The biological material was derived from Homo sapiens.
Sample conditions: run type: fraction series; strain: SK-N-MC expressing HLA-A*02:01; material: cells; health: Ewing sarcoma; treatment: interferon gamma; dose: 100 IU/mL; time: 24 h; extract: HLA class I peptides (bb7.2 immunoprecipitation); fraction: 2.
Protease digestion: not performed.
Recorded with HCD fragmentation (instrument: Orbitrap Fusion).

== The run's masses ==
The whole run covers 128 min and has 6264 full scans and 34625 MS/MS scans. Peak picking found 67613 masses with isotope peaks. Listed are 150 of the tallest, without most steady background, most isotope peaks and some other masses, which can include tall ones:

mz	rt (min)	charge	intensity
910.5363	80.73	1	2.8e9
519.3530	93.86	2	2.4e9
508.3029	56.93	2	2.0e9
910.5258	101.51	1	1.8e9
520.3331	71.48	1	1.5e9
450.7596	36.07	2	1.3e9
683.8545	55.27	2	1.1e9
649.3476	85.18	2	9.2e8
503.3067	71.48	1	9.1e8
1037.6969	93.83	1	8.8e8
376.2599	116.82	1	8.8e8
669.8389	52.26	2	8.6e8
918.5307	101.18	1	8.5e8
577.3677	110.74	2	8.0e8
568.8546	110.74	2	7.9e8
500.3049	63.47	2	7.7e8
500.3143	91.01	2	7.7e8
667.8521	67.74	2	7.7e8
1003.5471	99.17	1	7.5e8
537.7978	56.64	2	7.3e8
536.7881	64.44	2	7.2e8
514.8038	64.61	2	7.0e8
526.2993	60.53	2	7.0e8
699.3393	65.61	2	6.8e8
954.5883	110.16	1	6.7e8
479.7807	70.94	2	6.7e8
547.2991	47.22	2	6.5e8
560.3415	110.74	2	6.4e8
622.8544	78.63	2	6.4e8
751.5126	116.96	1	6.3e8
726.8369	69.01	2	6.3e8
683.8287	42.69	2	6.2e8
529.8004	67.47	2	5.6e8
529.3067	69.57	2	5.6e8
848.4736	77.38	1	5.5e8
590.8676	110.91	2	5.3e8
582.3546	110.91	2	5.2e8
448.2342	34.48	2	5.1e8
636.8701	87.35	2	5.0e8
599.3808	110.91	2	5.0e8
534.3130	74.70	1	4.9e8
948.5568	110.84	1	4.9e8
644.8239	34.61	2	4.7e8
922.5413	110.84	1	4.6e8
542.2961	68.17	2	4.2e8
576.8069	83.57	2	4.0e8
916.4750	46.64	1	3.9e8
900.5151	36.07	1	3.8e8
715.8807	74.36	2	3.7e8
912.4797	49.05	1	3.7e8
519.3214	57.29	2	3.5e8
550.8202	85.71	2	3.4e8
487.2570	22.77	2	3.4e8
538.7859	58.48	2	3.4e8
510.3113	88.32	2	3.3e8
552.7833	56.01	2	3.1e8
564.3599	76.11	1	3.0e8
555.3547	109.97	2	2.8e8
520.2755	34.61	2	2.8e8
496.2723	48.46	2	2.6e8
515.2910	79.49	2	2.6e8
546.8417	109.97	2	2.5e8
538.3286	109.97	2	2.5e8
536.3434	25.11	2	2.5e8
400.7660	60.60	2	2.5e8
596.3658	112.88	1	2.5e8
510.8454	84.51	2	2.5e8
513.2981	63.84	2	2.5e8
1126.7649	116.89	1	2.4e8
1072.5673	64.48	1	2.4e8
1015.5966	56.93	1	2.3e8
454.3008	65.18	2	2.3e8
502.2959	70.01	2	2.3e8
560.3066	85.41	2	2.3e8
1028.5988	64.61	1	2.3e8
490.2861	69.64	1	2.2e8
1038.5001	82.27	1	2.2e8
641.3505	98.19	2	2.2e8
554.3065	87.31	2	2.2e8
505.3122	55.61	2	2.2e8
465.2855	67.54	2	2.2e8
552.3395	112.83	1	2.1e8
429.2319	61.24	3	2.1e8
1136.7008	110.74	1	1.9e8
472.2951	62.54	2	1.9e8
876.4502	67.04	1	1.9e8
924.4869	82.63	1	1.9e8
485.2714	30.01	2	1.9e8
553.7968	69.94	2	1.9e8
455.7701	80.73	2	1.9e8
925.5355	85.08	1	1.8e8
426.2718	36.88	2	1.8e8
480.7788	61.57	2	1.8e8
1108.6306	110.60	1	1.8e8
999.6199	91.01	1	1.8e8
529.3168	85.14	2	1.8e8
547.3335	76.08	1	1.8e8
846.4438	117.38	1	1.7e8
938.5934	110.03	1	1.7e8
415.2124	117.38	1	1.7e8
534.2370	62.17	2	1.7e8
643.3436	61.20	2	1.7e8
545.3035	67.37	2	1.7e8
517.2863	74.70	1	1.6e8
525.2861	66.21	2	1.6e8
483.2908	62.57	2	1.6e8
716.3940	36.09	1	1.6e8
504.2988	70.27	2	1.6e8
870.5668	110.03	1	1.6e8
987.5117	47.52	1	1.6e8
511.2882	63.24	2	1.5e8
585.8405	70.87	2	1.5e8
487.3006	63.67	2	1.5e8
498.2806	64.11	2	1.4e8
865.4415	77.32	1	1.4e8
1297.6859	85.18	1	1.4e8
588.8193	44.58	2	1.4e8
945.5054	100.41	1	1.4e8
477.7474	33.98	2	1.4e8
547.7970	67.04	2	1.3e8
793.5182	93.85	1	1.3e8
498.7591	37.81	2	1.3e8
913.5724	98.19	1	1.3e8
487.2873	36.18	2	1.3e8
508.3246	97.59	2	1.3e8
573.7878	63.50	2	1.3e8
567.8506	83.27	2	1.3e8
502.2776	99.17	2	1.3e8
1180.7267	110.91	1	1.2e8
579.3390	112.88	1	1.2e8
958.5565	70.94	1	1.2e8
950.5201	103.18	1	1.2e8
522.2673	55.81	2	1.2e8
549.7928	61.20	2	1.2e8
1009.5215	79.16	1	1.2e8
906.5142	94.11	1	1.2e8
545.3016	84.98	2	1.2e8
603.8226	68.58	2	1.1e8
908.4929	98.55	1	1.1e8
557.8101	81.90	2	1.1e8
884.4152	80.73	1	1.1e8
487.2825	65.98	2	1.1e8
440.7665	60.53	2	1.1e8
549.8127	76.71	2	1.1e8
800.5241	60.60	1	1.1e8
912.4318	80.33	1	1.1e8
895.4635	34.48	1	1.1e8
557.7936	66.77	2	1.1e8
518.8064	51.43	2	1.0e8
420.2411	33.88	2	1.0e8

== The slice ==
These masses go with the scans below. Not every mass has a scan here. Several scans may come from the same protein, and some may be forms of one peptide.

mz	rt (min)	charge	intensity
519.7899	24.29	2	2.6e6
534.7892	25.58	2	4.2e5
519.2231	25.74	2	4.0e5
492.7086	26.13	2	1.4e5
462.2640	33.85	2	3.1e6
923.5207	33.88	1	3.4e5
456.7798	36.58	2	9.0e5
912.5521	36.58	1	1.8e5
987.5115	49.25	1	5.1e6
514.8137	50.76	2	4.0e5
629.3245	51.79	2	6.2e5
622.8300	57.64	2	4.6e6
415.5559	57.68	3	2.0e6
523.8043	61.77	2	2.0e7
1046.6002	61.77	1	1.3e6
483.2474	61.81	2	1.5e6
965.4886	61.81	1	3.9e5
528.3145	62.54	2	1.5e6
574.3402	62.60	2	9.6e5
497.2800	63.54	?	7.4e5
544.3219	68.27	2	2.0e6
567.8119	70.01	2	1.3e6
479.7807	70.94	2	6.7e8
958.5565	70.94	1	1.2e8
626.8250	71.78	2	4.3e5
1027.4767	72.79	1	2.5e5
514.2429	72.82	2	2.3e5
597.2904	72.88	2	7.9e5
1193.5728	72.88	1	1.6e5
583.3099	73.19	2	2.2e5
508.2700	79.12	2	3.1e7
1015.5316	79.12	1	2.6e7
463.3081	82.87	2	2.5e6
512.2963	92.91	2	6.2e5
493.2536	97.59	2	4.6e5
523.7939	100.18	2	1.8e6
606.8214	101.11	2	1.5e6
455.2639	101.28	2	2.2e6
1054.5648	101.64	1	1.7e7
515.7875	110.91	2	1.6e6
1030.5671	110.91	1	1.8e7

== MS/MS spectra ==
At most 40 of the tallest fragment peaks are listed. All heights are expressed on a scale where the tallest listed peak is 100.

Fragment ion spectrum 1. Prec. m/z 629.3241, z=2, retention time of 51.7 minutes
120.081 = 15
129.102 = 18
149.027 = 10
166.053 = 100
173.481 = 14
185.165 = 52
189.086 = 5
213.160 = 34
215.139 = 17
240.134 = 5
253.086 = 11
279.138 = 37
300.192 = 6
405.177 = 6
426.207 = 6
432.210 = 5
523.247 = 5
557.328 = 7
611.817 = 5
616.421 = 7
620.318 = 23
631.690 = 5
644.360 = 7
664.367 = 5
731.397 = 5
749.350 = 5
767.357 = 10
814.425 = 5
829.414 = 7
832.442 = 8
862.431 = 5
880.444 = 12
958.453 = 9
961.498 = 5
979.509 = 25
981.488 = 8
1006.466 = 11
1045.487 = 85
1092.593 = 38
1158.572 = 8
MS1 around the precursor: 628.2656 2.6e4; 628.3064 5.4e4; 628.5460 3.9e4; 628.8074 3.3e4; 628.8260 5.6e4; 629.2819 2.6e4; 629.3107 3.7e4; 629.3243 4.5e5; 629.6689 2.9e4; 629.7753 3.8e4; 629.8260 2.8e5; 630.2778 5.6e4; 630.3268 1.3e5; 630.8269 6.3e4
Assignment: VLSEKSSTFLM(ox)
Match probability: 0.99
Other candidates: none
From: Telomeric repeat-binding factor 1 (TERF1, P54274)
Marked peaks:
- 120.081: Imm-F
- 166.053: y1
- 185.165: a2
- 189.086: internal-ST
- 213.160: b2
- 215.139: y2-CH4SO
- 279.138: y2
- 300.192: b3
- 426.207: y3
- 432.210: internal-SEKS
- 523.247: y9^2+
- 557.328: b5
- 620.318: precursor-H2O^2+
- 644.360: b6
- 731.397: b7
- 814.425: b8-H2O
- 829.414: y7
- 832.442: b8
- 958.453: y8
- 961.498: b9-H2O
- 979.509: b9
- 981.488: y9-CH4SO
- 1045.487: y9
- 1092.593: b10
- 1158.572: y10

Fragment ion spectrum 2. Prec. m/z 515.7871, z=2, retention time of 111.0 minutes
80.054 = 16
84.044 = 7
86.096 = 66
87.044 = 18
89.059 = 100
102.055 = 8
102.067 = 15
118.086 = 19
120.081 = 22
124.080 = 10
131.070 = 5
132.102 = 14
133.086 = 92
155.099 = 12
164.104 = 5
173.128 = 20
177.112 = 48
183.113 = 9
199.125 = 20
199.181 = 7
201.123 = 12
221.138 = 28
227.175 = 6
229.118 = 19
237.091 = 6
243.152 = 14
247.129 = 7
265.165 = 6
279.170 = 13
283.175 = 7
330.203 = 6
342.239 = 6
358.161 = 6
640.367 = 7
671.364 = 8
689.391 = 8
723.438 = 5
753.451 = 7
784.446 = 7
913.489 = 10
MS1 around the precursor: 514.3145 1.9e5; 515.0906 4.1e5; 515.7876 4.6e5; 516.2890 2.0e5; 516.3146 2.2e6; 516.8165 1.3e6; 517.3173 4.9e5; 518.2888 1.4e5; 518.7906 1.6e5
Assignment: SLLDELLEV
Match probability: 0.85
Other candidates: VTRAWGLEV, 0.15
From: Sterol O-acyltransferase 1 (SOAT1, P35610)
Marked peaks, taking the likeliest candidate:
- 84.044: Imm-E-H2O
- 86.096: Imm-L/I
- 102.055: Imm-E
- 118.086: y1
- 173.128: a2
- 183.113: b2-H2O
- 201.123: b2
- 229.118: y2-H2O
- 247.129: y2
- 358.161: internal-LDE
- 671.364: b6
- 784.446: b7
- 913.489: b8

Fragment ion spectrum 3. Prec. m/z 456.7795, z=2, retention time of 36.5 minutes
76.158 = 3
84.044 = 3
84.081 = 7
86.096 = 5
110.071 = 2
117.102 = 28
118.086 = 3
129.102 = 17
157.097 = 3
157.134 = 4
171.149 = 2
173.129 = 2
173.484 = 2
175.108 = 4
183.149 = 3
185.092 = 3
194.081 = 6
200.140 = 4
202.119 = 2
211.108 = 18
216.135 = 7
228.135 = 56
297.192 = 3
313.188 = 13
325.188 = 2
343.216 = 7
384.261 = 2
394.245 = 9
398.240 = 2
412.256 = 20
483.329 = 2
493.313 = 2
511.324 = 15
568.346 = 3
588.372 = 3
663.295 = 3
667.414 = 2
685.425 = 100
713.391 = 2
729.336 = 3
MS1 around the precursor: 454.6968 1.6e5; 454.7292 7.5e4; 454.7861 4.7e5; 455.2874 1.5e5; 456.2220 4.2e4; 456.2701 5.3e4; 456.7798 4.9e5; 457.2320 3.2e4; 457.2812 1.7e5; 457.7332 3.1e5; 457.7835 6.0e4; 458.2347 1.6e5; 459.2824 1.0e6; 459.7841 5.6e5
Assignment: VQPSKVVGV
Match probability: 0.95
Other candidates: none
From: YEATS domain-containing protein 2 (YEATS2, Q9ULM3)
Marked peaks:
- 84.044: Imm-Q-NH3
- 84.081: Imm-K-NH3
- 118.086: y1
- 157.097: y2-H2O
- 175.108: y2
- 185.092: internal-PS
- 200.140: a2
- 211.108: b2-NH3
- 216.135: internal-SK
- 228.135: b2
- 297.192: a3
- 313.188: internal-PSK
- 325.188: b3
- 343.216: y7^2+
- 384.261: internal-KVVG
- 398.240: b8^2+
- 412.256: internal-PSKV
- 511.324: internal-PSKVV
- 568.346: internal-PSKVVG
- 588.372: y6
- 667.414: y7-H2O
- 685.425: y7

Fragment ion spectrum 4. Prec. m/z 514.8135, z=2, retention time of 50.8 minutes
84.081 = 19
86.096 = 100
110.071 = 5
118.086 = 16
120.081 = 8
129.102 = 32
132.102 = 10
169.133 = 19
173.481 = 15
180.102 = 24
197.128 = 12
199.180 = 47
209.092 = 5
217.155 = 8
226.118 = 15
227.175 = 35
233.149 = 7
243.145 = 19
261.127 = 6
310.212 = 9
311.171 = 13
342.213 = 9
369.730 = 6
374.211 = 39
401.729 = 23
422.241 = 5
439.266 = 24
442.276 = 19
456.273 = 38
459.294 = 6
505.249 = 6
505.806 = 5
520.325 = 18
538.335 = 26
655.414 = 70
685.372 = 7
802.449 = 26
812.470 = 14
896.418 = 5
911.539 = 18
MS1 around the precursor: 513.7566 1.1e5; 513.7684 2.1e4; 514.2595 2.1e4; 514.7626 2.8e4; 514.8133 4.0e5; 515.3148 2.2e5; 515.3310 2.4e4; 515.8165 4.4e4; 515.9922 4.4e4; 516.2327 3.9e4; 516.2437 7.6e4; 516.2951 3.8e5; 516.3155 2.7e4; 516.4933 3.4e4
Assignment: ILM(ox)PVNKVV
Match probability: 0.98
Other candidates: none
From: YEATS domain-containing protein 2 (YEATS2, Q9ULM3)
Marked peaks:
- 84.081: Imm-K-NH3
- 86.096: Imm-L/I
- 118.086: y1
- 169.133: internal-PV-CO
- 197.128: internal-PV
- 199.180: a2
- 217.155: y2
- 227.175: b2
- 243.145: internal-NK
- 261.127: internal-LM(ox)
- 310.212: b3-CH4SO
- 311.171: internal-PVN
- 342.213: internal-VNK
- 369.730: y7-CH4SO^2+
- 374.211: b3
- 401.729: y7^2+
- 439.266: internal-PVNK
- 456.273: b8^2+
- 459.294: y4
- 505.806: precursor-H2O^2+
- 538.335: internal-PVNKV
- 655.414: y6
- 802.449: y7
- 812.470: b7
- 911.539: b8

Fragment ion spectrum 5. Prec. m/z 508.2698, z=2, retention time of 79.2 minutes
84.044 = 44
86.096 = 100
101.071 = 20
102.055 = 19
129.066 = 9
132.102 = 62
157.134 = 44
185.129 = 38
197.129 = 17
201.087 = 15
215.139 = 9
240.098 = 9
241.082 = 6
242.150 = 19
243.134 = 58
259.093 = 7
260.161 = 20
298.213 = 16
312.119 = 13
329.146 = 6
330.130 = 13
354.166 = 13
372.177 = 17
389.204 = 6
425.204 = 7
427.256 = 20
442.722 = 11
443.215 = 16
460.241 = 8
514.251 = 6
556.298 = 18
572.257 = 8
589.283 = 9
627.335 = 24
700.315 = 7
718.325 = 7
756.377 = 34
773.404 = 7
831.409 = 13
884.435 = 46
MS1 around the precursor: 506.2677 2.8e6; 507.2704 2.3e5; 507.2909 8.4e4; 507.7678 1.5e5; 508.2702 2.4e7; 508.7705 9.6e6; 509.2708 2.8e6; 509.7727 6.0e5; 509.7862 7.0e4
Assignment: ALLEEAEQL
Match probability: 0.99
Other candidates: none
From: T-complex protein 1 subunit epsilon (CCT5, P48643)
Marked peaks:
- 84.044: Imm-E-H2O
- 86.096: Imm-L/I
- 101.071: Imm-Q
- 102.055: Imm-E
- 132.102: y1
- 157.134: a2
- 185.129: b2
- 201.087: internal-EA
- 241.082: internal-EE-H2O
- 242.150: y2-H2O
- 243.134: y2-NH3
- 259.093: internal-EE
- 260.161: y2
- 298.213: b3
- 312.119: internal-EEA-H2O
- 329.146: internal-AEQ
- 330.130: internal-EEA
- 372.177: y3-NH3
- 389.204: y3
- 427.256: b4
- 443.215: y4-NH3
- 460.241: y4
- 556.298: b5
- 572.257: y5-NH3
- 589.283: y5
- 627.335: b6
- 700.315: y6-H2O
- 718.325: y6
- 756.377: b7
- 831.409: y7
- 884.435: b8

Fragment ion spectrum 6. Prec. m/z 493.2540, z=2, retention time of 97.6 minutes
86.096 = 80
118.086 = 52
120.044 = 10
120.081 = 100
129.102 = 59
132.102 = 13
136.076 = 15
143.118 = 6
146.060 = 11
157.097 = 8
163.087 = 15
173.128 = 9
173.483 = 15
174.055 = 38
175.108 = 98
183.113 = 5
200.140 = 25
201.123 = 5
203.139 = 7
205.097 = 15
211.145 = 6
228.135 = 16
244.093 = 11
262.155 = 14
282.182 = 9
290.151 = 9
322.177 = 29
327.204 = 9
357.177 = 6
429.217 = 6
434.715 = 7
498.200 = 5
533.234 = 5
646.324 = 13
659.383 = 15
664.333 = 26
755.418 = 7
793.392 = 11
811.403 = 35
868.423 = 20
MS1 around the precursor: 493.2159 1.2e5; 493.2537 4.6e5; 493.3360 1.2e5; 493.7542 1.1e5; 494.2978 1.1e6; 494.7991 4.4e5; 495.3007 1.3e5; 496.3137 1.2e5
Assignment: unknown

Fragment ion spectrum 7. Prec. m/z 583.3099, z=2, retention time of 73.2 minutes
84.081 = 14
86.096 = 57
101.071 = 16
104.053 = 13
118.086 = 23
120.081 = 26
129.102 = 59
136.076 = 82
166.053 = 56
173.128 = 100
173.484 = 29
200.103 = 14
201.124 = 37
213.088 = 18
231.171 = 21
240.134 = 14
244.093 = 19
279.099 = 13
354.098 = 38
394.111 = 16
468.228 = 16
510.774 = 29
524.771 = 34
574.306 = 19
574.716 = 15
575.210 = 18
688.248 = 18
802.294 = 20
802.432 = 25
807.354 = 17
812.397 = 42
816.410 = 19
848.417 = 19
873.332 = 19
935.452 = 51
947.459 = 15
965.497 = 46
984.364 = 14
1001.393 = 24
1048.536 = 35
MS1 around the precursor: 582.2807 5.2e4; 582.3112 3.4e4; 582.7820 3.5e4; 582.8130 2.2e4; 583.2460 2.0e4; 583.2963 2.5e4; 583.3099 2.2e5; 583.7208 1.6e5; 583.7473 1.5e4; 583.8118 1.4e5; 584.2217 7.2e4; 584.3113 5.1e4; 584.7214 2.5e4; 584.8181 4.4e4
Assignment: SLYDQAEKLV
Match probability: 0.99
Other candidates: none
From: 26S proteasome non-ATPase regulatory subunit 3 (PSMD3, O43242)
Marked peaks:
- 84.081: Imm-K-NH3
- 86.096: Imm-L/I
- 101.071: Imm-Q
- 118.086: y1
- 136.076: Imm-Y
- 173.128: a2
- 200.103: internal-QA
- 201.124: b2
- 231.171: y2
- 244.093: internal-DQ
- 279.099: internal-YD
- 468.228: b8^2+
- 524.771: b9^2+
- 574.306: precursor-H2O^2+
- 802.432: y7
- 807.354: b7
- 935.452: b8
- 965.497: y8
- 1048.536: b9

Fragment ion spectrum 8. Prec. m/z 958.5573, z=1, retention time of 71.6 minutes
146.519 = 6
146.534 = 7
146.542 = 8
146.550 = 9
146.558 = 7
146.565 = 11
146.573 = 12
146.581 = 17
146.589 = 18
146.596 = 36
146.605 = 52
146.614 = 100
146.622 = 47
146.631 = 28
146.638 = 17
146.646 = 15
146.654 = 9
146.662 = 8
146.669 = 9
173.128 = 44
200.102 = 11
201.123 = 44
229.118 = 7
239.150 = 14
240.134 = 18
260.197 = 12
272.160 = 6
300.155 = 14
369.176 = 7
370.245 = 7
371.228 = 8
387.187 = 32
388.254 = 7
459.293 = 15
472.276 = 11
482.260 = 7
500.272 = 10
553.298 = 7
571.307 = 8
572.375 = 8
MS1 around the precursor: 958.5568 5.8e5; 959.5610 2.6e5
Assignment: SLADIAQKL
Match probability: 0.99
Other candidates: none
From: 26S proteasome non-ATPase regulatory subunit 3 (PSMD3, O43242)
Marked peaks:
- 173.128: a2
- 201.123: b2
- 260.197: y2
- 272.160: b3
- 300.155: internal-LAD
- 369.176: b4-H2O
- 370.245: y3-H2O
- 387.187: b4
- 388.254: y3
- 459.293: y4
- 472.276: a5
- 482.260: b5-H2O
- 500.272: b5
- 553.298: b6-H2O
- 571.307: b6
- 572.375: y5

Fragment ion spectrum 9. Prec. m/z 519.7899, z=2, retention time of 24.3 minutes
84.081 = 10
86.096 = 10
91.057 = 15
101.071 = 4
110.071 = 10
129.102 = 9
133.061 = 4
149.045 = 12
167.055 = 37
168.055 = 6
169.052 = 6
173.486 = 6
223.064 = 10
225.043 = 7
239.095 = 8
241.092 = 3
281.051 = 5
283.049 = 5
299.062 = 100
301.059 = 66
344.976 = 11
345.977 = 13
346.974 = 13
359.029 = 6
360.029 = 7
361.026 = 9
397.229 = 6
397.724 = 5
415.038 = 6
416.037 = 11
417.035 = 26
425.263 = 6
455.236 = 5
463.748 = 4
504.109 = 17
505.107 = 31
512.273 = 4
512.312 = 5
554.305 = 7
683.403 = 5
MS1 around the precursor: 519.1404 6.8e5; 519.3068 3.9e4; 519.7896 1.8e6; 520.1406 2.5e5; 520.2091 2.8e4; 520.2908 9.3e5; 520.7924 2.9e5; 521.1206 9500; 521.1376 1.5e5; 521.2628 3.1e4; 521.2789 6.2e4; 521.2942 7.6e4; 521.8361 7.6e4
Assignment: no reliable match

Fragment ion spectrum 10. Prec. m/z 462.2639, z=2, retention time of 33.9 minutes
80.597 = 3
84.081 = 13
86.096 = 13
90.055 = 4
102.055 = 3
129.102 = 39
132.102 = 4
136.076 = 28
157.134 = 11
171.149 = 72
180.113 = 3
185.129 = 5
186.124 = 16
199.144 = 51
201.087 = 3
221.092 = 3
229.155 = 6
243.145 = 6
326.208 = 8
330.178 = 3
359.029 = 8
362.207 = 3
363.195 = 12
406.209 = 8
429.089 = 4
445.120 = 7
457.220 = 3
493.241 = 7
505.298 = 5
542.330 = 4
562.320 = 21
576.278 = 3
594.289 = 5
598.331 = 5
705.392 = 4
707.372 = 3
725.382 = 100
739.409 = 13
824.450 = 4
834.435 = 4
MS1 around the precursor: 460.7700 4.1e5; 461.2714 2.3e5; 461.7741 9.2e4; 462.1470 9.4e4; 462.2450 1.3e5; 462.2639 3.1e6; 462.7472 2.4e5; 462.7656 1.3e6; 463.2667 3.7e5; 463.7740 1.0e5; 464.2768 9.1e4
Assignment: VVYGGKSTI
Match probability: 0.99
Other candidates: none
From: U4/U6 small nuclear ribonucleoprotein Prp31 (PRPF31, Q8WWY3)
Marked peaks:
- 84.081: Imm-K-NH3
- 86.096: Imm-L/I
- 132.102: y1
- 136.076: Imm-Y
- 171.149: a2
- 186.124: internal-GK
- 199.144: b2
- 221.092: internal-YG
- 243.145: internal-GGK
- 330.178: internal-GGKS
- 362.207: b3
- 363.195: y7^2+
- 406.209: internal-YGGK
- 505.298: y5
- 562.320: y6
- 707.372: y7-H2O
- 725.382: y7
- 824.450: y8

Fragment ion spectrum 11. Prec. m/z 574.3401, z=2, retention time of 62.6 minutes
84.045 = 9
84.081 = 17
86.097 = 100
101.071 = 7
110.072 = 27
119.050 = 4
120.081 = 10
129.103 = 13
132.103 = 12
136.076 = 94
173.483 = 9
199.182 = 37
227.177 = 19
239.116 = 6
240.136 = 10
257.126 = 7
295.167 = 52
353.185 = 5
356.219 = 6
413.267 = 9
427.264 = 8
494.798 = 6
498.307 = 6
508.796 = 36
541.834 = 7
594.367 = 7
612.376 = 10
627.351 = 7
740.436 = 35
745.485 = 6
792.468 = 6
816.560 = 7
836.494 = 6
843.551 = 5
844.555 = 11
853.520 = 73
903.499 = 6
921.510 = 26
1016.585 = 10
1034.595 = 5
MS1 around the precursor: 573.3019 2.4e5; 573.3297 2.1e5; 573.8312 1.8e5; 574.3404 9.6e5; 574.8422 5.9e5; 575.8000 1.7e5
Assignment: LLEKQQIYL
Match probability: 0.99
Other candidates: none
From: Rho guanine nucleotide exchange factor 18 (ARHGEF18, Q6ZSZ5)
Marked peaks:
- 84.045: Imm-E-H2O
- 84.081: Imm-K-NH3
- 86.097: Imm-L/I
- 101.071: Imm-Q
- 132.103: y1
- 136.076: Imm-Y
- 199.182: a2
- 227.177: b2
- 257.126: internal-QQ
- 295.167: y2
- 356.219: b3
- 427.264: b7^2+
- 498.307: internal-KQQI
- 508.796: b8^2+
- 594.367: b5-H2O
- 612.376: b5
- 740.436: b6
- 792.468: y6
- 836.494: b7-NH3
- 853.520: b7
- 903.499: y7-H2O
- 921.510: y7
- 1016.585: b8
- 1034.595: y8

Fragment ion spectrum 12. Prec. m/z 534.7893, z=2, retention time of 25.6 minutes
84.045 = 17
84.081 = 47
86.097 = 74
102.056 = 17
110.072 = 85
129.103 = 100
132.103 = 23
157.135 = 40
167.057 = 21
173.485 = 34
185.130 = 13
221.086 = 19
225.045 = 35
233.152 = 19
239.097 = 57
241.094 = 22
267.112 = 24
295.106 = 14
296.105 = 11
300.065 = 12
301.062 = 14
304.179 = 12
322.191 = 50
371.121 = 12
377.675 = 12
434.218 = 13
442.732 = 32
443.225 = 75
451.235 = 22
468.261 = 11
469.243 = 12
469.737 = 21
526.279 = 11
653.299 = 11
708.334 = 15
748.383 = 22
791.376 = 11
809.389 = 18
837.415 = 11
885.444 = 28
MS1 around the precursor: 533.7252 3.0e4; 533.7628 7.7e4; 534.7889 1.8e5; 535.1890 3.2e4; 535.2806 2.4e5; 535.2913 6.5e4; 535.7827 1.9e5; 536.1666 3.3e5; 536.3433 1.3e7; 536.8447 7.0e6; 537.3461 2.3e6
Assignment: ALHEQETKL
Match probability: 0.99
Other candidates: none
From: Probable ATP-dependent RNA helicase DHX40 (DHX40, Q8IX18)
Marked peaks:
- 84.045: Imm-E-H2O
- 84.081: Imm-K-NH3
- 86.097: Imm-L/I
- 102.056: Imm-E
- 110.072: Imm-H
- 132.103: y1
- 157.135: a2
- 185.130: b2
- 304.179: b3-H2O
- 322.191: b3
- 434.218: y7-NH3^2+
- 442.732: y7^2+
- 451.235: b4
- 469.243: b8^2+
- 526.279: precursor-NH3^2+
- 708.334: b6
- 791.376: b7-H2O
- 809.389: b7

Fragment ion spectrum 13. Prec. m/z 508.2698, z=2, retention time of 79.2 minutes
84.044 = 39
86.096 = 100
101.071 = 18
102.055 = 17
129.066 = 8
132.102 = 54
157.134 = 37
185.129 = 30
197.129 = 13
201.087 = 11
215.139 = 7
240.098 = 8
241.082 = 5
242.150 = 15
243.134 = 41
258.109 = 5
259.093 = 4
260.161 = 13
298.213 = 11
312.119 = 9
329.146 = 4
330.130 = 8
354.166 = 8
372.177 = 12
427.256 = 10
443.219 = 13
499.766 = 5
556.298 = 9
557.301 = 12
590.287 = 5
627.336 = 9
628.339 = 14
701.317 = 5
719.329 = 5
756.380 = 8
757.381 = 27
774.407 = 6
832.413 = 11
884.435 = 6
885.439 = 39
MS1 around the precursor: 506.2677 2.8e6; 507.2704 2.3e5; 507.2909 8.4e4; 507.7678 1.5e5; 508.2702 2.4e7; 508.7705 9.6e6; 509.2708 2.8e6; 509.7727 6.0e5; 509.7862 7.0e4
The same precursor as scan 5 and at about the same time. Recurring here: scan 5's b3, b4, b5, b6, b7, b8, y1 and y2.
Assignment: ALLEEAEQL
Match probability: 0.99
Other candidates: none
From: T-complex protein 1 subunit epsilon (CCT5, P48643)
Marked peaks:
- 84.044: Imm-E-H2O
- 86.096: Imm-L/I
- 101.071: Imm-Q
- 102.055: Imm-E
- 132.102: y1
- 157.134: a2
- 185.129: b2
- 201.087: internal-EA
- 240.098: internal-EQ-H2O
- 241.082: internal-EE-H2O
- 242.150: y2-H2O
- 243.134: y2-NH3
- 258.109: internal-EQ
- 259.093: internal-EE
- 260.161: y2
- 298.213: b3
- 312.119: internal-EEA-H2O
- 329.146: internal-AEQ
- 330.130: internal-EEA
- 372.177: y3-NH3
- 427.256: b4
- 443.219: y4-NH3
- 556.298: b5
- 627.336: b6
- 756.380: b7
- 884.435: b8

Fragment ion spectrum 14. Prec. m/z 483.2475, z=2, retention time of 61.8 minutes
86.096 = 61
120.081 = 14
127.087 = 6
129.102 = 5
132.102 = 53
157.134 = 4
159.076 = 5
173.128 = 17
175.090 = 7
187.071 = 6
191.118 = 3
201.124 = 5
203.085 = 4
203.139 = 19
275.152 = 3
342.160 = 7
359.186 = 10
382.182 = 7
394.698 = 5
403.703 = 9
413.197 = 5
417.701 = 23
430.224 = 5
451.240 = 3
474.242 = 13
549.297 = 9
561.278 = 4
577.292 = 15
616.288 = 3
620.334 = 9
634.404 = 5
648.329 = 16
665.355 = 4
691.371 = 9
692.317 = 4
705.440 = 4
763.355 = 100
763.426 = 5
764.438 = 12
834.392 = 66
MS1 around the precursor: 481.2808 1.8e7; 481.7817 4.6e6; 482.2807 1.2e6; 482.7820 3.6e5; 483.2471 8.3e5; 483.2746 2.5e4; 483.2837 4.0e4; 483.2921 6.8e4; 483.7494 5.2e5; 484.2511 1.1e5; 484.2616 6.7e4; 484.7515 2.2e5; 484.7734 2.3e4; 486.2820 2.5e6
Assignment: AMRAFADAL
Match probability: 0.99
Other candidates: none
From: T-complex protein 1 subunit epsilon (CCT5, P48643)
Marked peaks:
- 86.096: Imm-L/I
- 120.081: Imm-F
- 132.102: y1
- 159.076: internal-AD-CO
- 175.090: a2
- 187.071: internal-AD
- 203.085: b2
- 203.139: y2
- 342.160: b3-NH3
- 359.186: b3
- 382.182: b7^2+
- 413.197: b4-NH3
- 417.701: b8^2+
- 430.224: b4
- 474.242: precursor-H2O^2+
- 549.297: a5
- 577.292: b5
- 620.334: a6
- 648.329: b6
- 763.355: b7
- 834.392: b8

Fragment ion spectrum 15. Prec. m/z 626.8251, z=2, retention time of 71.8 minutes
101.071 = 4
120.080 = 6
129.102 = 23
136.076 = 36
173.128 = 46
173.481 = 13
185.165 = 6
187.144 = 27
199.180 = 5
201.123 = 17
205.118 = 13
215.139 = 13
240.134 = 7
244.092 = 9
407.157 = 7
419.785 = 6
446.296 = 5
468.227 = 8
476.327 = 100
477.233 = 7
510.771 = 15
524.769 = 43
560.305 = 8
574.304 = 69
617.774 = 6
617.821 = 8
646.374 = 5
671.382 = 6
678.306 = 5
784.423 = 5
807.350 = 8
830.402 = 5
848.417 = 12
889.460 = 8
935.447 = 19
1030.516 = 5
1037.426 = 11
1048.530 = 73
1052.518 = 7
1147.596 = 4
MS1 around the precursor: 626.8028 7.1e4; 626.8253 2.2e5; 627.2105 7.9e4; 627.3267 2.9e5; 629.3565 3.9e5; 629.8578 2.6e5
Against scan 7, this peptide measures about 87.03 Da heavier. The peaks in common include that scan's b2, b7, b8, b8^2+, b9 and b9^2+. Shifted by that mass: that scan's y1 to 205.118 (y2 here), y7 to 889.460 (y8 here), y8 to 1052.518 (y9 here).
Assignment: SLYDQAEKLVS
Match probability: 0.99
Other candidates: none
From: 26S proteasome non-ATPase regulatory subunit 3 (PSMD3, O43242)
Marked peaks:
- 101.071: Imm-Q
- 136.076: Imm-Y
- 173.128: a2
- 201.123: b2
- 205.118: y2
- 244.092: internal-DQ
- 407.157: internal-YDQ
- 446.296: y4
- 468.227: b8^2+
- 524.769: b9^2+
- 574.304: b10^2+
- 617.821: precursor-H2O^2+
- 646.374: y6
- 678.306: b6
- 807.350: b7
- 889.460: y8
- 935.447: b8
- 1030.516: b9-H2O
- 1048.530: b9
- 1052.518: y9
- 1147.596: b10

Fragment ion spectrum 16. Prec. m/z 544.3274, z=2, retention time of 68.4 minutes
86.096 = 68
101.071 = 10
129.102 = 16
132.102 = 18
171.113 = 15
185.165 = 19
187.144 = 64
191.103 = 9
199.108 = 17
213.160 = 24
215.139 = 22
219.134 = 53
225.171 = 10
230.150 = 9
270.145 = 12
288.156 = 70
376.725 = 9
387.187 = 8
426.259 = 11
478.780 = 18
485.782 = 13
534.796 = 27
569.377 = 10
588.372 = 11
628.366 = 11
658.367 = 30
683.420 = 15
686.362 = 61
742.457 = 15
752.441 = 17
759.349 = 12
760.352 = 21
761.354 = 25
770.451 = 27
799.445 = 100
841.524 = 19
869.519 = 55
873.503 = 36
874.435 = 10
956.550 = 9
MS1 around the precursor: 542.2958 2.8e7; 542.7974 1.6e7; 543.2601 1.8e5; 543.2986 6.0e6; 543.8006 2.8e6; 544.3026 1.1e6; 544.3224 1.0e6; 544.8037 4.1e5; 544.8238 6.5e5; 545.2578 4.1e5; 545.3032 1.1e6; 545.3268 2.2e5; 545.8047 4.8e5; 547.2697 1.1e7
Assignment: RLISVNSVSL
Match probability: 0.99
Other candidates: none
From: Tyrosine-protein phosphatase non-receptor type 13 (PTPN13, Q12923)
Marked peaks:
- 86.096: Imm-L/I
- 132.102: y1
- 219.134: y2
- 376.725: b7-H2O^2+
- 426.259: b8-H2O^2+
- 478.780: b9^2+
- 569.377: b5
- 683.420: b6
- 742.457: a7
- 752.441: b7-H2O
- 770.451: b7
- 841.524: a8
- 869.519: b8
- 956.550: b9

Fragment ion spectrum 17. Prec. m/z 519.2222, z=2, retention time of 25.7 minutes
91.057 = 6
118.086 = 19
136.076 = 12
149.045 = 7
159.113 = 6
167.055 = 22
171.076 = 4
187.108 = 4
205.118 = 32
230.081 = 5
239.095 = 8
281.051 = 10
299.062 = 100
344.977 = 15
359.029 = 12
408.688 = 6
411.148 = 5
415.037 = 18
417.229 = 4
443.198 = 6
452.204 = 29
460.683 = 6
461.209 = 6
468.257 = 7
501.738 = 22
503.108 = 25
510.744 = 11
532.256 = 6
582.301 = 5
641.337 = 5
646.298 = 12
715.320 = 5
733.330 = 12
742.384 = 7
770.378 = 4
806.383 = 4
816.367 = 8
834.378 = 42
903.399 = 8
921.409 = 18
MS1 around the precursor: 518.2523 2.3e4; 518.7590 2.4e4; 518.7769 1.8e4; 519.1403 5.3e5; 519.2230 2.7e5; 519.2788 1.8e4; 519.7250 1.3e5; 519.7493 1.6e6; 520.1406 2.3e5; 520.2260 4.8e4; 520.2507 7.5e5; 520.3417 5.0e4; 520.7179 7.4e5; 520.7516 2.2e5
Assignment: YM(ox)NGHSDVV
Match probability: 0.20
Other candidates: DNLNSSDSSV, 0.20; other, 0.60
From: Cystathionine gamma-lyase (CTH, P32929), if the peptide is right
Marked peaks, taking the likeliest candidate:
- 118.086: y1
- 136.076: Imm-Y
- 411.148: b7^2+
- 460.683: b8^2+
Likely interfering peptide: RLM(ox)DNSTSV, 2+, precursor 519.75. Ions: y2 205.118, b3 417.229, b4 532.256, b5 646.298, b6 733.330, b7 834.378, b8 921.409

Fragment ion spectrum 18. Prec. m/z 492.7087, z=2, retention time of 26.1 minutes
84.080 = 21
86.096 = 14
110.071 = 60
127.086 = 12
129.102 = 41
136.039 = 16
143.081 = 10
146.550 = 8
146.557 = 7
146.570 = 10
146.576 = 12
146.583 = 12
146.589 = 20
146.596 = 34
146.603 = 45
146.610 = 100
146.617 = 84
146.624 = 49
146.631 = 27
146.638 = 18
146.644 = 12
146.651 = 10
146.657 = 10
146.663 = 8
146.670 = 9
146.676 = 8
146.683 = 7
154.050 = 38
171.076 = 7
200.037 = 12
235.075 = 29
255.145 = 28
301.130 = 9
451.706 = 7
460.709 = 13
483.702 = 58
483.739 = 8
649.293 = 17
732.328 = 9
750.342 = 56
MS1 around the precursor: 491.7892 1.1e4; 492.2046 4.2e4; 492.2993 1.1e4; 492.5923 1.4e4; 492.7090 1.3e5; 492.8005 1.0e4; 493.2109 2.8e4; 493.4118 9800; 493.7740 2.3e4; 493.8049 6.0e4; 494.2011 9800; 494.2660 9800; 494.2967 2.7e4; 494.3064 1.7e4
Assignment: SM(ox)TGSSYHV
Match probability: 0.90
Other candidates: none
From: Exophilin-5 (EXPH5, Q8NEV8)
Marked peaks:
- 110.071: Imm-H
- 171.076: b2-CH4SO
- 235.075: b2
- 255.145: y2
- 460.709: precursor-CH4SO^2+
- 483.702: precursor-H2O^2+
- 649.293: y6
- 732.328: y7-H2O
- 750.342: y7

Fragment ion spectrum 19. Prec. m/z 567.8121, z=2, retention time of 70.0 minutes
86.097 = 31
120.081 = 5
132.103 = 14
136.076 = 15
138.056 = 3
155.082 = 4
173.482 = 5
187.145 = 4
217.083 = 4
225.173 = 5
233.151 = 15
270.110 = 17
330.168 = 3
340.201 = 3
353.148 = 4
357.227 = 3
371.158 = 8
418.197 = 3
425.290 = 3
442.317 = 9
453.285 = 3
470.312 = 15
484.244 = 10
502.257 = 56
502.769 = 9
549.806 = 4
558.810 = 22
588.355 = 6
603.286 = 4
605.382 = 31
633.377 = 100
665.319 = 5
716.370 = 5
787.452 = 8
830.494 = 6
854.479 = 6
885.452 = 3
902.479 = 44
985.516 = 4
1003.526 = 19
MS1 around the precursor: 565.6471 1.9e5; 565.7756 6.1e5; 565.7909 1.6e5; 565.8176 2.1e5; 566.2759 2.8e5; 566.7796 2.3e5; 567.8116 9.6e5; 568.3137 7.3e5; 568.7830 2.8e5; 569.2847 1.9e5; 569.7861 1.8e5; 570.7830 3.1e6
Assignment: RLSLYPGDTI
Match probability: 0.99
Other candidates: none
From: Tyrosine-protein phosphatase non-receptor type 13 (PTPN13, Q12923)
Marked peaks:
- 86.097: Imm-L/I
- 132.103: y1
- 136.076: Imm-Y
- 155.082: internal-PG
- 217.083: internal-DT
- 233.151: y2
- 270.110: internal-PGD
- 330.168: y3-H2O
- 340.201: b3-NH3
- 357.227: b3
- 371.158: internal-PGDT
- 442.317: a4
- 453.285: b4-NH3
- 470.312: b4
- 484.244: y5-H2O
- 502.257: y5
- 558.810: precursor-H2O^2+
- 605.382: a5
- 633.377: b5
- 665.319: y6
- 787.452: b7
- 885.452: b8-NH3
- 902.479: b8
- 985.516: b9-H2O
- 1003.526: b9

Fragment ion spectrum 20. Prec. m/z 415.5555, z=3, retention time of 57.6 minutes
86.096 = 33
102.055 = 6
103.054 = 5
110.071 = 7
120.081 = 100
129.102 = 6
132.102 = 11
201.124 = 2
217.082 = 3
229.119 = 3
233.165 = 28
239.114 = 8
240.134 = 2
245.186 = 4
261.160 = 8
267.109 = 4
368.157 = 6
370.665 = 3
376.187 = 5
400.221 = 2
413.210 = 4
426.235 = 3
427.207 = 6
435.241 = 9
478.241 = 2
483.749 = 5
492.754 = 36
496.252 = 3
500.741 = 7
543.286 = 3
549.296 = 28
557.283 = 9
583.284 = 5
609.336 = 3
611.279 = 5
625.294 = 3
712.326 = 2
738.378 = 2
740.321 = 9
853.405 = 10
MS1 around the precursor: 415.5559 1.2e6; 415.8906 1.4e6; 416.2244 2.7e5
Assignment: FLDEKTHELL
Match probability: 0.99
Other candidates: none
From: Pseudouridylate synthase PUS7L (PUS7L, Q9H0K6)
Marked peaks:
- 86.096: Imm-L/I
- 102.055: Imm-E
- 110.071: Imm-H
- 120.081: Imm-F
- 132.102: y1
- 201.124: internal-LD-CO
- 229.119: internal-LD
- 233.165: a2
- 239.114: internal-TH
- 245.186: y2
- 261.160: b2
- 267.109: internal-HE
- 368.157: internal-THE
- 376.187: b3
- 426.235: y7-H2O^2+
- 435.241: y7^2+
- 483.749: y8-H2O^2+
- 492.754: y8^2+
- 496.252: internal-EKTH
- 500.741: b8^2+
- 549.296: y9^2+
- 557.283: b9^2+

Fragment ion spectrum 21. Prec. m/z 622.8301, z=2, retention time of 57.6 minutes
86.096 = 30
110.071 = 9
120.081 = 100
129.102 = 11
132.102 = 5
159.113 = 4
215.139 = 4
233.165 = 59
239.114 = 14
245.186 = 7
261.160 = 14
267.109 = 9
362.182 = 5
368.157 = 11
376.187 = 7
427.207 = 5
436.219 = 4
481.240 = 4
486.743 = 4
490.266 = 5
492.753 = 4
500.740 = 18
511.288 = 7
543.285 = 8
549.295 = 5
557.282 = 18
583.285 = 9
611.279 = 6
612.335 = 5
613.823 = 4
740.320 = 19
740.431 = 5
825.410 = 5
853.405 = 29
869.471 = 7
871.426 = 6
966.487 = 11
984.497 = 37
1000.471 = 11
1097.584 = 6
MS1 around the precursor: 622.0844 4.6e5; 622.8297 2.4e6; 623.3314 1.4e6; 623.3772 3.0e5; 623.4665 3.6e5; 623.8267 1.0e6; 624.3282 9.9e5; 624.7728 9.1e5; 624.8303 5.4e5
Same neutral mass as scan 20, at another charge and at about the same time. Recurring here: that scan's b2, b3, b8^2+, b9^2+, y1, y2, y8^2+ and y9^2+.
Assignment: FLDEKTHELL
Match probability: 0.99
Other candidates: none
From: Pseudouridylate synthase PUS7L (PUS7L, Q9H0K6)
Marked peaks:
- 86.096: Imm-L/I
- 110.071: Imm-H
- 120.081: Imm-F
- 132.102: y1
- 233.165: a2
- 239.114: internal-TH
- 245.186: y2
- 261.160: b2
- 267.109: internal-HE
- 368.157: internal-THE
- 376.187: b3
- 436.219: b7^2+
- 481.240: internal-THEL
- 492.753: y8^2+
- 500.740: b8^2+
- 511.288: y4
- 549.295: y9^2+
- 557.282: b9^2+
- 612.335: y5
- 613.823: precursor-H2O^2+
- 740.431: y6
- 869.471: y7
- 871.426: b7
- 966.487: y8-H2O
- 984.497: y8
- 1000.471: b8
- 1097.584: y9

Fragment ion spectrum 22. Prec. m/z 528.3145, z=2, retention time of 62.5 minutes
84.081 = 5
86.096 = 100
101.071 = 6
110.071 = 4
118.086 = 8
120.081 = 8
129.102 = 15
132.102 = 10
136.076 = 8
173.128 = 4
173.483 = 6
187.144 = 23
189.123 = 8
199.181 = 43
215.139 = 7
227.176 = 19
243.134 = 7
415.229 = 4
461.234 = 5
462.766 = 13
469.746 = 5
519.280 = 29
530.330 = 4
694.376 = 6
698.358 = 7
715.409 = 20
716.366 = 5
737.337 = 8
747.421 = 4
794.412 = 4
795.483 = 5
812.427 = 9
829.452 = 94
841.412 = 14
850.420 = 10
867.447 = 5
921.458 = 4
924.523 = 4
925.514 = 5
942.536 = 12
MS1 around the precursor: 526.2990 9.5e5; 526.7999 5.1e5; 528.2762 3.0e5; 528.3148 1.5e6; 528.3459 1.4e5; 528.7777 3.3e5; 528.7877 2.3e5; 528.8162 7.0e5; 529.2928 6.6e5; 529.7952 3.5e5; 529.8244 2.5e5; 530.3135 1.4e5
Assignment: LLNGQRLEL
Match probability: 0.99
Other candidates: none
From: Tyrosine-protein phosphatase non-receptor type 13 (PTPN13, Q12923)
Marked peaks:
- 86.096: Imm-L/I
- 101.071: Imm-Q
- 132.102: y1
- 199.181: a2
- 227.176: b2
- 243.134: y2-H2O
- 415.229: y7^2+
- 462.766: b8^2+
- 530.330: y4
- 715.409: y6
- 795.483: b7
- 812.427: y7-NH3
- 829.452: y7
- 924.523: b8
- 925.514: y8-NH3
- 942.536: y8

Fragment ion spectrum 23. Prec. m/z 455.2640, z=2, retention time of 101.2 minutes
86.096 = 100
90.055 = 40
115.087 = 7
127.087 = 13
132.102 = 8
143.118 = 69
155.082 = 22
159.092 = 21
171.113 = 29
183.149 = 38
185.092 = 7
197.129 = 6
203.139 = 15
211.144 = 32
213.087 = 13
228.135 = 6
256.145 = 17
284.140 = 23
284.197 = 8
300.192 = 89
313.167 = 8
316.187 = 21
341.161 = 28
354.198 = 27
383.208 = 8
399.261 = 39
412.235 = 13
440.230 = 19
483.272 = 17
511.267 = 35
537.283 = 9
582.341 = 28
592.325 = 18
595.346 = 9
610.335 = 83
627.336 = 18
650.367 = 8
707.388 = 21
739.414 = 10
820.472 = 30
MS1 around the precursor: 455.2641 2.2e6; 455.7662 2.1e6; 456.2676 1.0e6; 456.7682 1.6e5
Assignment: GLGPWVPLA
Match probability: 0.99
Other candidates: none
From: RNA-binding protein 15 (RBM15, Q96T37)
Marked peaks:
- 86.096: Imm-L/I
- 90.055: y1
- 127.087: internal-GP-CO
- 143.118: a2
- 155.082: internal-GP
- 159.092: Imm-W
- 171.113: b2
- 183.149: internal-PL-CO
- 197.129: internal-VP
- 203.139: y2
- 211.144: internal-PL
- 228.135: b3
- 256.145: internal-PW-CO
- 284.140: internal-PW
- 300.192: y3
- 341.161: internal-GPW
- 383.208: internal-PWV
- 399.261: y4
- 440.230: internal-GPWV
- 483.272: a5
- 511.267: b5
- 582.341: a6
- 592.325: b6-H2O
- 610.335: b6
- 707.388: b7
- 739.414: y7
- 820.472: b8
Likely interfering peptide: GLLPDVPSL, 2+, precursor 455.77. Ions: y1 132.102, b3 284.197, y3 316.187, b6 595.346, y6 627.336

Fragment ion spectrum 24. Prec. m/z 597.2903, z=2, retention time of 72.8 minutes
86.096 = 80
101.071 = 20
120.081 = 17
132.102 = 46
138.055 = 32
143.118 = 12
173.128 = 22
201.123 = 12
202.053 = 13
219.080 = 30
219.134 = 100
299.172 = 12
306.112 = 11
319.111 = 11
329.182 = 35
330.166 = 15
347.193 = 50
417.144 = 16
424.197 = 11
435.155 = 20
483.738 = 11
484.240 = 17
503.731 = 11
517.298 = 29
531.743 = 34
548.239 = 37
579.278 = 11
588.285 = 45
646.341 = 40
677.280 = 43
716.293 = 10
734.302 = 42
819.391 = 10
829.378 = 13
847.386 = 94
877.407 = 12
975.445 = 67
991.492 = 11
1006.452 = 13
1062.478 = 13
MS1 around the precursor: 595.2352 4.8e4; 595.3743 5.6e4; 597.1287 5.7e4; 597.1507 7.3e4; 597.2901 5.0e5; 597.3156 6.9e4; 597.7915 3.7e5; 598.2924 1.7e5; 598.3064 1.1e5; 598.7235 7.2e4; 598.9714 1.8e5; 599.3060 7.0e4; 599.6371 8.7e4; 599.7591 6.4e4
Assignment: AM(ox)SEIEGIQSL
Match probability: 0.99
Other candidates: none
From: Rho guanine nucleotide exchange factor 18 (ARHGEF18, Q6ZSZ5)
Marked peaks:
- 86.096: Imm-L/I
- 101.071: Imm-Q
- 132.102: y1
- 201.123: y2-H2O
- 219.080: b2
- 219.134: y2
- 299.172: internal-GIQ
- 306.112: b3
- 329.182: y3-H2O
- 330.166: y3-NH3
- 347.193: y3
- 417.144: b4-H2O
- 435.155: b4
- 484.240: b5-CH4SO
- 517.298: y5
- 548.239: b5
- 588.285: precursor-H2O^2+
- 646.341: y6
- 677.280: b6
- 716.293: b7-H2O
- 734.302: b7
- 819.391: a8
- 829.378: b8-H2O
- 847.386: b8
- 975.445: b9
- 1062.478: b10

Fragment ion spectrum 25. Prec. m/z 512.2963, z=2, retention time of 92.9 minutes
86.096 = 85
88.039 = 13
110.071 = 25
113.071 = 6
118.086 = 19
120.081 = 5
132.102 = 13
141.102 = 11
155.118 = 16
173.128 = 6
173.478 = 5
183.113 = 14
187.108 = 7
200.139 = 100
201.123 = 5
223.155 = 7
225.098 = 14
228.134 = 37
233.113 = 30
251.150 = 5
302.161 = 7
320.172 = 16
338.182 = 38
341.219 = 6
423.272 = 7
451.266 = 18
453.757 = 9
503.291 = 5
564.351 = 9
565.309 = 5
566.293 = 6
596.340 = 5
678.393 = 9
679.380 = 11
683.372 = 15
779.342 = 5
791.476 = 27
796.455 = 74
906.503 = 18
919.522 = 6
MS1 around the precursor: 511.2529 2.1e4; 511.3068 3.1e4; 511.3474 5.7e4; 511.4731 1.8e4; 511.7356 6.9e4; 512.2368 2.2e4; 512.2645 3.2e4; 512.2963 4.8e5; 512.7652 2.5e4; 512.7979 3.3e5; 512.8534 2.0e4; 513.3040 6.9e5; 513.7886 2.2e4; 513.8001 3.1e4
Assignment: NILSHILDV
Match probability: 0.99
Other candidates: none
From: Beclin 1-associated autophagy-related key regulator (ATG14, Q6ZNE5)
Marked peaks:
- 86.096: Imm-L/I
- 88.039: Imm-D
- 110.071: Imm-H
- 118.086: y1
- 173.128: internal-LS-CO
- 183.113: internal-LS-H2O
- 200.139: a2
- 201.123: internal-LS
- 223.155: internal-HI-CO
- 225.098: internal-SH
- 228.134: b2
- 233.113: y2
- 251.150: internal-HI
- 320.172: internal-LSH-H2O
- 338.182: internal-LSH
- 341.219: b3
- 451.266: internal-ILSH
- 453.757: b8^2+
- 503.291: precursor-H2O^2+
- 565.309: b5
- 596.340: y5
- 678.393: b6
- 683.372: y6
- 791.476: b7
- 796.455: y7
- 906.503: b8

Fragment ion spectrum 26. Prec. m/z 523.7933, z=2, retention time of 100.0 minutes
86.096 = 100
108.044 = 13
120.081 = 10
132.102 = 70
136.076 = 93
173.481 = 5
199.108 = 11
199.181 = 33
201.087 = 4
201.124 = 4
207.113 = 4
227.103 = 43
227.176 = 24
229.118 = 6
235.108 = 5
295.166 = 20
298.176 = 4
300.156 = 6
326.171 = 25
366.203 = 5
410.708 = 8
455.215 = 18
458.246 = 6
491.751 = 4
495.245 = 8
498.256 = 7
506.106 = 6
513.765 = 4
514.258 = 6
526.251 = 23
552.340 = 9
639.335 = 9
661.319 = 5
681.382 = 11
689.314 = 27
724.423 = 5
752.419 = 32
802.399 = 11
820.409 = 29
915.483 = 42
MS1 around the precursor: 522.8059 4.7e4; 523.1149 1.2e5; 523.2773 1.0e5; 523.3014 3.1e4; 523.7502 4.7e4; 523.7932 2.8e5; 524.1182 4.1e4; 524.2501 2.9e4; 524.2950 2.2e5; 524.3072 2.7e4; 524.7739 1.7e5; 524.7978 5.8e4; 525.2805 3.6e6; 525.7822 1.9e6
Assignment: LLPEVEAYL
Match probability: 0.99
Other candidates: none
From: 26S proteasome non-ATPase regulatory subunit 3 (PSMD3, O43242)
Marked peaks:
- 86.096: Imm-L/I
- 132.102: y1
- 136.076: Imm-Y
- 199.108: internal-PE-CO
- 199.181: a2
- 201.087: internal-EA
- 201.124: internal-EV-CO
- 207.113: internal-AY-CO
- 227.103: internal-PE
- 227.176: b2
- 229.118: internal-EV
- 235.108: internal-AY
- 295.166: y2
- 300.156: internal-VEA
- 326.171: internal-PEV
- 366.203: y3
- 455.215: internal-PEVE
- 495.245: y4
- 526.251: internal-PEVEA
- 552.340: b5
- 681.382: b6
- 689.314: internal-PEVEAY
- 724.423: a7
- 752.419: b7
- 802.399: y7-H2O
- 820.409: y7
- 915.483: b8

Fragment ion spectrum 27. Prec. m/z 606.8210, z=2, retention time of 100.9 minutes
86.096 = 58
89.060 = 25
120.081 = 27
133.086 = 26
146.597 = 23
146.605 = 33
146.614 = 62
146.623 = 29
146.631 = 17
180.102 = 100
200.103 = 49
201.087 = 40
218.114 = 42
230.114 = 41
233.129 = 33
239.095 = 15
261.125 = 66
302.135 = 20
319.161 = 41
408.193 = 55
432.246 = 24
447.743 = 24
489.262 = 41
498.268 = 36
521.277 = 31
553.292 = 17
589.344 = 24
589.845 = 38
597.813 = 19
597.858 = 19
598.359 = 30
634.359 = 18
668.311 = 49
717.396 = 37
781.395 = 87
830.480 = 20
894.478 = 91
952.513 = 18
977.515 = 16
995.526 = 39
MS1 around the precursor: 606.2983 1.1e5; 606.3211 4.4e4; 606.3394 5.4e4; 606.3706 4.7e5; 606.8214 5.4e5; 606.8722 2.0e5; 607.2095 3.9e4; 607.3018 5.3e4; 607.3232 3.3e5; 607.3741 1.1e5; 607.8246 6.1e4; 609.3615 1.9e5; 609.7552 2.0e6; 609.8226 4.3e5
Assignment: LM(ox)PYFLLTQA
Match probability: 0.99
Other candidates: none
From: 26S proteasome non-ATPase regulatory subunit 3 (PSMD3, O43242)
Marked peaks:
- 86.096: Imm-L/I
- 120.081: Imm-F
- 200.103: y2-H2O
- 201.087: y2-NH3
- 218.114: y2
- 230.114: internal-TQ
- 233.129: a2
- 261.125: b2
- 302.135: y3-NH3
- 319.161: y3
- 408.193: internal-PYF
- 432.246: y4
- 521.277: internal-PYFL
- 597.813: precursor-H2O^2+
- 634.359: internal-PYFLL
- 668.311: b5
- 717.396: b6-CH4SO
- 781.395: b6
- 830.480: b7-CH4SO
- 894.478: b7
- 952.513: y8
- 977.515: b8-H2O
- 995.526: b8

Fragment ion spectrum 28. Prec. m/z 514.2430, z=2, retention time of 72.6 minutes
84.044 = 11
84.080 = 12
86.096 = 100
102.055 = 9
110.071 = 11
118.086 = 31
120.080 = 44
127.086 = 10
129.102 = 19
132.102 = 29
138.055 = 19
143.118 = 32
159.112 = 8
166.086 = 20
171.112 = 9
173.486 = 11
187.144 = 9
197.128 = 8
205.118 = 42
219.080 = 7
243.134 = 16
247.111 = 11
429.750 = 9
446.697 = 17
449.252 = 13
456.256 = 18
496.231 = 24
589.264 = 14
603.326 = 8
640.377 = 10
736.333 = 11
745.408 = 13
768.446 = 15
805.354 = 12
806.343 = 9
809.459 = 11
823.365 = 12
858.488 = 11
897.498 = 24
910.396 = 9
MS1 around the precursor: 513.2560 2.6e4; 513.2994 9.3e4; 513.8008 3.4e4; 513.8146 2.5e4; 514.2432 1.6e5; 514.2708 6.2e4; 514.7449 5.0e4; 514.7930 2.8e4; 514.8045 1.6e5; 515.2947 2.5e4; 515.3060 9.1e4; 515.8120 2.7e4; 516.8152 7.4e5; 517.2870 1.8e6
Assignment: VM(ox)LDNFSSV
Match probability: 0.99
Other candidates: none
From: Zinc finger protein 707 (ZNF707, Q96C28)
Marked peaks:
- 86.096: Imm-L/I
- 118.086: y1
- 120.080: Imm-F
- 205.118: y2
- 247.111: b2
- 589.264: b5
- 736.333: b6
- 805.354: b7-H2O
- 806.343: b7-NH3
- 823.365: b7
- 910.396: b8

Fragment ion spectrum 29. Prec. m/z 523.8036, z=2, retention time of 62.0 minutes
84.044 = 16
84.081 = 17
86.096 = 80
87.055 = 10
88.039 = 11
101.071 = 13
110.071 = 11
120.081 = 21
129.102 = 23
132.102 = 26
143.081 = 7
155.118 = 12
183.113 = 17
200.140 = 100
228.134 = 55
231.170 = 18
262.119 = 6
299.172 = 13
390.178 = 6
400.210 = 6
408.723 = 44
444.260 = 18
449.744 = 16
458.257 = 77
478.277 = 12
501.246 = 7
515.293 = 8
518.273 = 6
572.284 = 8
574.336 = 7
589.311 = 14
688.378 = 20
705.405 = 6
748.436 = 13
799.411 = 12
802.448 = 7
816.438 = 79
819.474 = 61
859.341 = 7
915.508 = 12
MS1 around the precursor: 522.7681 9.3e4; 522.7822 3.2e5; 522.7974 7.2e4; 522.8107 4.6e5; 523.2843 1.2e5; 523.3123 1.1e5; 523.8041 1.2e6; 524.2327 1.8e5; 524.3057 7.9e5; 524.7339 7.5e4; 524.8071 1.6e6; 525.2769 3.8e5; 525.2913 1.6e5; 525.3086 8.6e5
Assignment: NLAKFNQVL
Match probability: 0.99
Other candidates: none
From: 26S proteasome non-ATPase regulatory subunit 3 (PSMD3, O43242)
Marked peaks:
- 84.044: Imm-Q-NH3
- 84.081: Imm-K-NH3
- 86.096: Imm-L/I
- 87.055: a1
- 101.071: Imm-Q
- 120.081: Imm-F
- 132.102: y1
- 200.140: a2
- 228.134: b2
- 231.170: y2
- 262.119: internal-FN
- 299.172: b3
- 390.178: internal-FNQ
- 400.210: b7-NH3^2+
- 408.723: b7^2+
- 449.744: b8-NH3^2+
- 458.257: b8^2+
- 515.293: precursor-NH3^2+
- 518.273: internal-KFNQ
- 574.336: b5
- 688.378: b6
- 748.436: y6
- 799.411: b7-NH3
- 802.448: y7-NH3
- 816.438: b7
- 819.474: y7
- 915.508: b8

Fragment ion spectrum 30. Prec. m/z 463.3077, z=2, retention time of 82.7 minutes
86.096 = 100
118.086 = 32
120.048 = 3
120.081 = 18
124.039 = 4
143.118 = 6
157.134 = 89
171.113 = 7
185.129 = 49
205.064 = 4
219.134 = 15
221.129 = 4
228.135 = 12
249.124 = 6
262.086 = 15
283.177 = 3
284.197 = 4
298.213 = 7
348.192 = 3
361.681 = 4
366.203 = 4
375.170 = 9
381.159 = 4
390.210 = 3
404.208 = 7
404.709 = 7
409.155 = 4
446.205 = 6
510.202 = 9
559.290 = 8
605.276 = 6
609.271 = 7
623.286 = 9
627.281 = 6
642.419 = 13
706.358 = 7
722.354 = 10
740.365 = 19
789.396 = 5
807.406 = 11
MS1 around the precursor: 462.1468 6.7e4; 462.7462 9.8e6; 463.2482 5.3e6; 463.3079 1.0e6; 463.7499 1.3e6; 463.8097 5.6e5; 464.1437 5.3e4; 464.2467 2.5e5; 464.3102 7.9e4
Assignment: unidentified
Seems to contain ions of: AIIGGM(ox)FTV, 2+, precursor 462.75. Ions: y1 118.086, b2 185.129, y2 219.134, b3 298.213, y3 366.203, b6 559.290, y6 627.281, b7 706.358, y7 740.365, b8 807.406

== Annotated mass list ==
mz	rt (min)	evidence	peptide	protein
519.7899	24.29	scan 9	unassigned	-
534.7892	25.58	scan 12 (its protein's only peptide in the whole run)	ALHEQETKL	DHX40 (rests on one peptide)
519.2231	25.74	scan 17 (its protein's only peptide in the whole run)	YM(ox)NGHSDVV (only a guess)	CTH, if the peptide is right (rests on one peptide)
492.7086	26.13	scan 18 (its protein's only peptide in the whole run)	SM(ox)TGSSYHV	EXPH5 (rests on one peptide)
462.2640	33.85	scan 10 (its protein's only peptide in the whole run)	VVYGGKSTI	PRPF31 (rests on one peptide)
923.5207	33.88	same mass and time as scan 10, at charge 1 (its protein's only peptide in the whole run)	VVYGGKSTI	PRPF31 (rests on one peptide)
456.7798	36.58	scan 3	VQPSKVVGV	YEATS2
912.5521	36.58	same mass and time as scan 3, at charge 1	VQPSKVVGV	YEATS2
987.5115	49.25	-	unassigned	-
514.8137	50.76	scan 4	ILM(ox)PVNKVV	YEATS2
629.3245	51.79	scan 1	VLSEKSSTFLM(ox)	TERF1
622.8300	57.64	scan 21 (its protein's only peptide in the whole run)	FLDEKTHELL	PUS7L (rests on one peptide)
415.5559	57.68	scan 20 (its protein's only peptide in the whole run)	FLDEKTHELL	PUS7L (rests on one peptide)
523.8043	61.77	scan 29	NLAKFNQVL	PSMD3
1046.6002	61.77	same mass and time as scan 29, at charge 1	NLAKFNQVL	PSMD3
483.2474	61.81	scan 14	AMRAFADAL	CCT5
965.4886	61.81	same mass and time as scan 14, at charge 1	AMRAFADAL	CCT5
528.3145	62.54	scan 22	LLNGQRLEL	PTPN13
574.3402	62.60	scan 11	LLEKQQIYL	ARHGEF18
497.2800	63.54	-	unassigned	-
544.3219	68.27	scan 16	RLISVNSVSL	PTPN13
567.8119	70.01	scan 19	RLSLYPGDTI	PTPN13
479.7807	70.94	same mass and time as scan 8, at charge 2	SLADIAQKL	PSMD3
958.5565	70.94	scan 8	SLADIAQKL	PSMD3
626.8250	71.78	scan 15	SLYDQAEKLVS	PSMD3
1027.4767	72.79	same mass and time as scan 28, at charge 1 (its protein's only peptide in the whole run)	VM(ox)LDNFSSV	ZNF707 (rests on one peptide)
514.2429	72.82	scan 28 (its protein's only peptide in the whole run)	VM(ox)LDNFSSV	ZNF707 (rests on one peptide)
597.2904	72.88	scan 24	AM(ox)SEIEGIQSL	ARHGEF18
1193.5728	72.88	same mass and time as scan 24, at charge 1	AM(ox)SEIEGIQSL	ARHGEF18
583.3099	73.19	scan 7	SLYDQAEKLV	PSMD3
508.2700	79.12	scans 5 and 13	ALLEEAEQL	CCT5
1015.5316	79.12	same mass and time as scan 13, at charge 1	ALLEEAEQL	CCT5
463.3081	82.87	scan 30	unassigned	-
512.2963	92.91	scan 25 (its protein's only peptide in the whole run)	NILSHILDV	ATG14 (rests on one peptide)
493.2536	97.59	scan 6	unassigned	-
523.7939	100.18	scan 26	LLPEVEAYL	PSMD3
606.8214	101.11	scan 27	LM(ox)PYFLLTQA	PSMD3
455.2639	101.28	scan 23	GLGPWVPLA	RBM15
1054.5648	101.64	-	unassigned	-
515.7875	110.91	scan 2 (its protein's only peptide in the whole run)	SLLDELLEV	SOAT1 (rests on one peptide)
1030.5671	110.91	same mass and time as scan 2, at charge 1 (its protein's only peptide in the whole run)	SLLDELLEV	SOAT1 (rests on one peptide)

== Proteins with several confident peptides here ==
- Scans 3 and 4: 2 peptides of YEATS domain-containing protein 2 (YEATS2, Q9ULM3). These scans cover residues 645-653 and 1069-1077 of its 1422 residues.
- Scans 5, 13 and 14: 2 peptides of T-complex protein 1 subunit epsilon (CCT5, P48643). These scans cover residues 115-123 and 447-455 of its 541 residues.
- Scans 7, 8, 15, 26, 27 and 29: 6 peptides of 26S proteasome non-ATPase regulatory subunit 3 (PSMD3, O43242). These scans cover residues 159-167, 262-272, 357-366, 371-379 and 418-426 of its 534 residues.
- Scans 11 and 24: 2 peptides of Rho guanine nucleotide exchange factor 18 (ARHGEF18, Q6ZSZ5). These scans cover residues 831-839 and 875-885 of its 1361 residues.
- Scans 16, 19 and 22: 3 peptides of Tyrosine-protein phosphatase non-receptor type 13 (PTPN13, Q12923). These scans cover residues 500-509, 578-586 and 1143-1152 of its 2485 residues.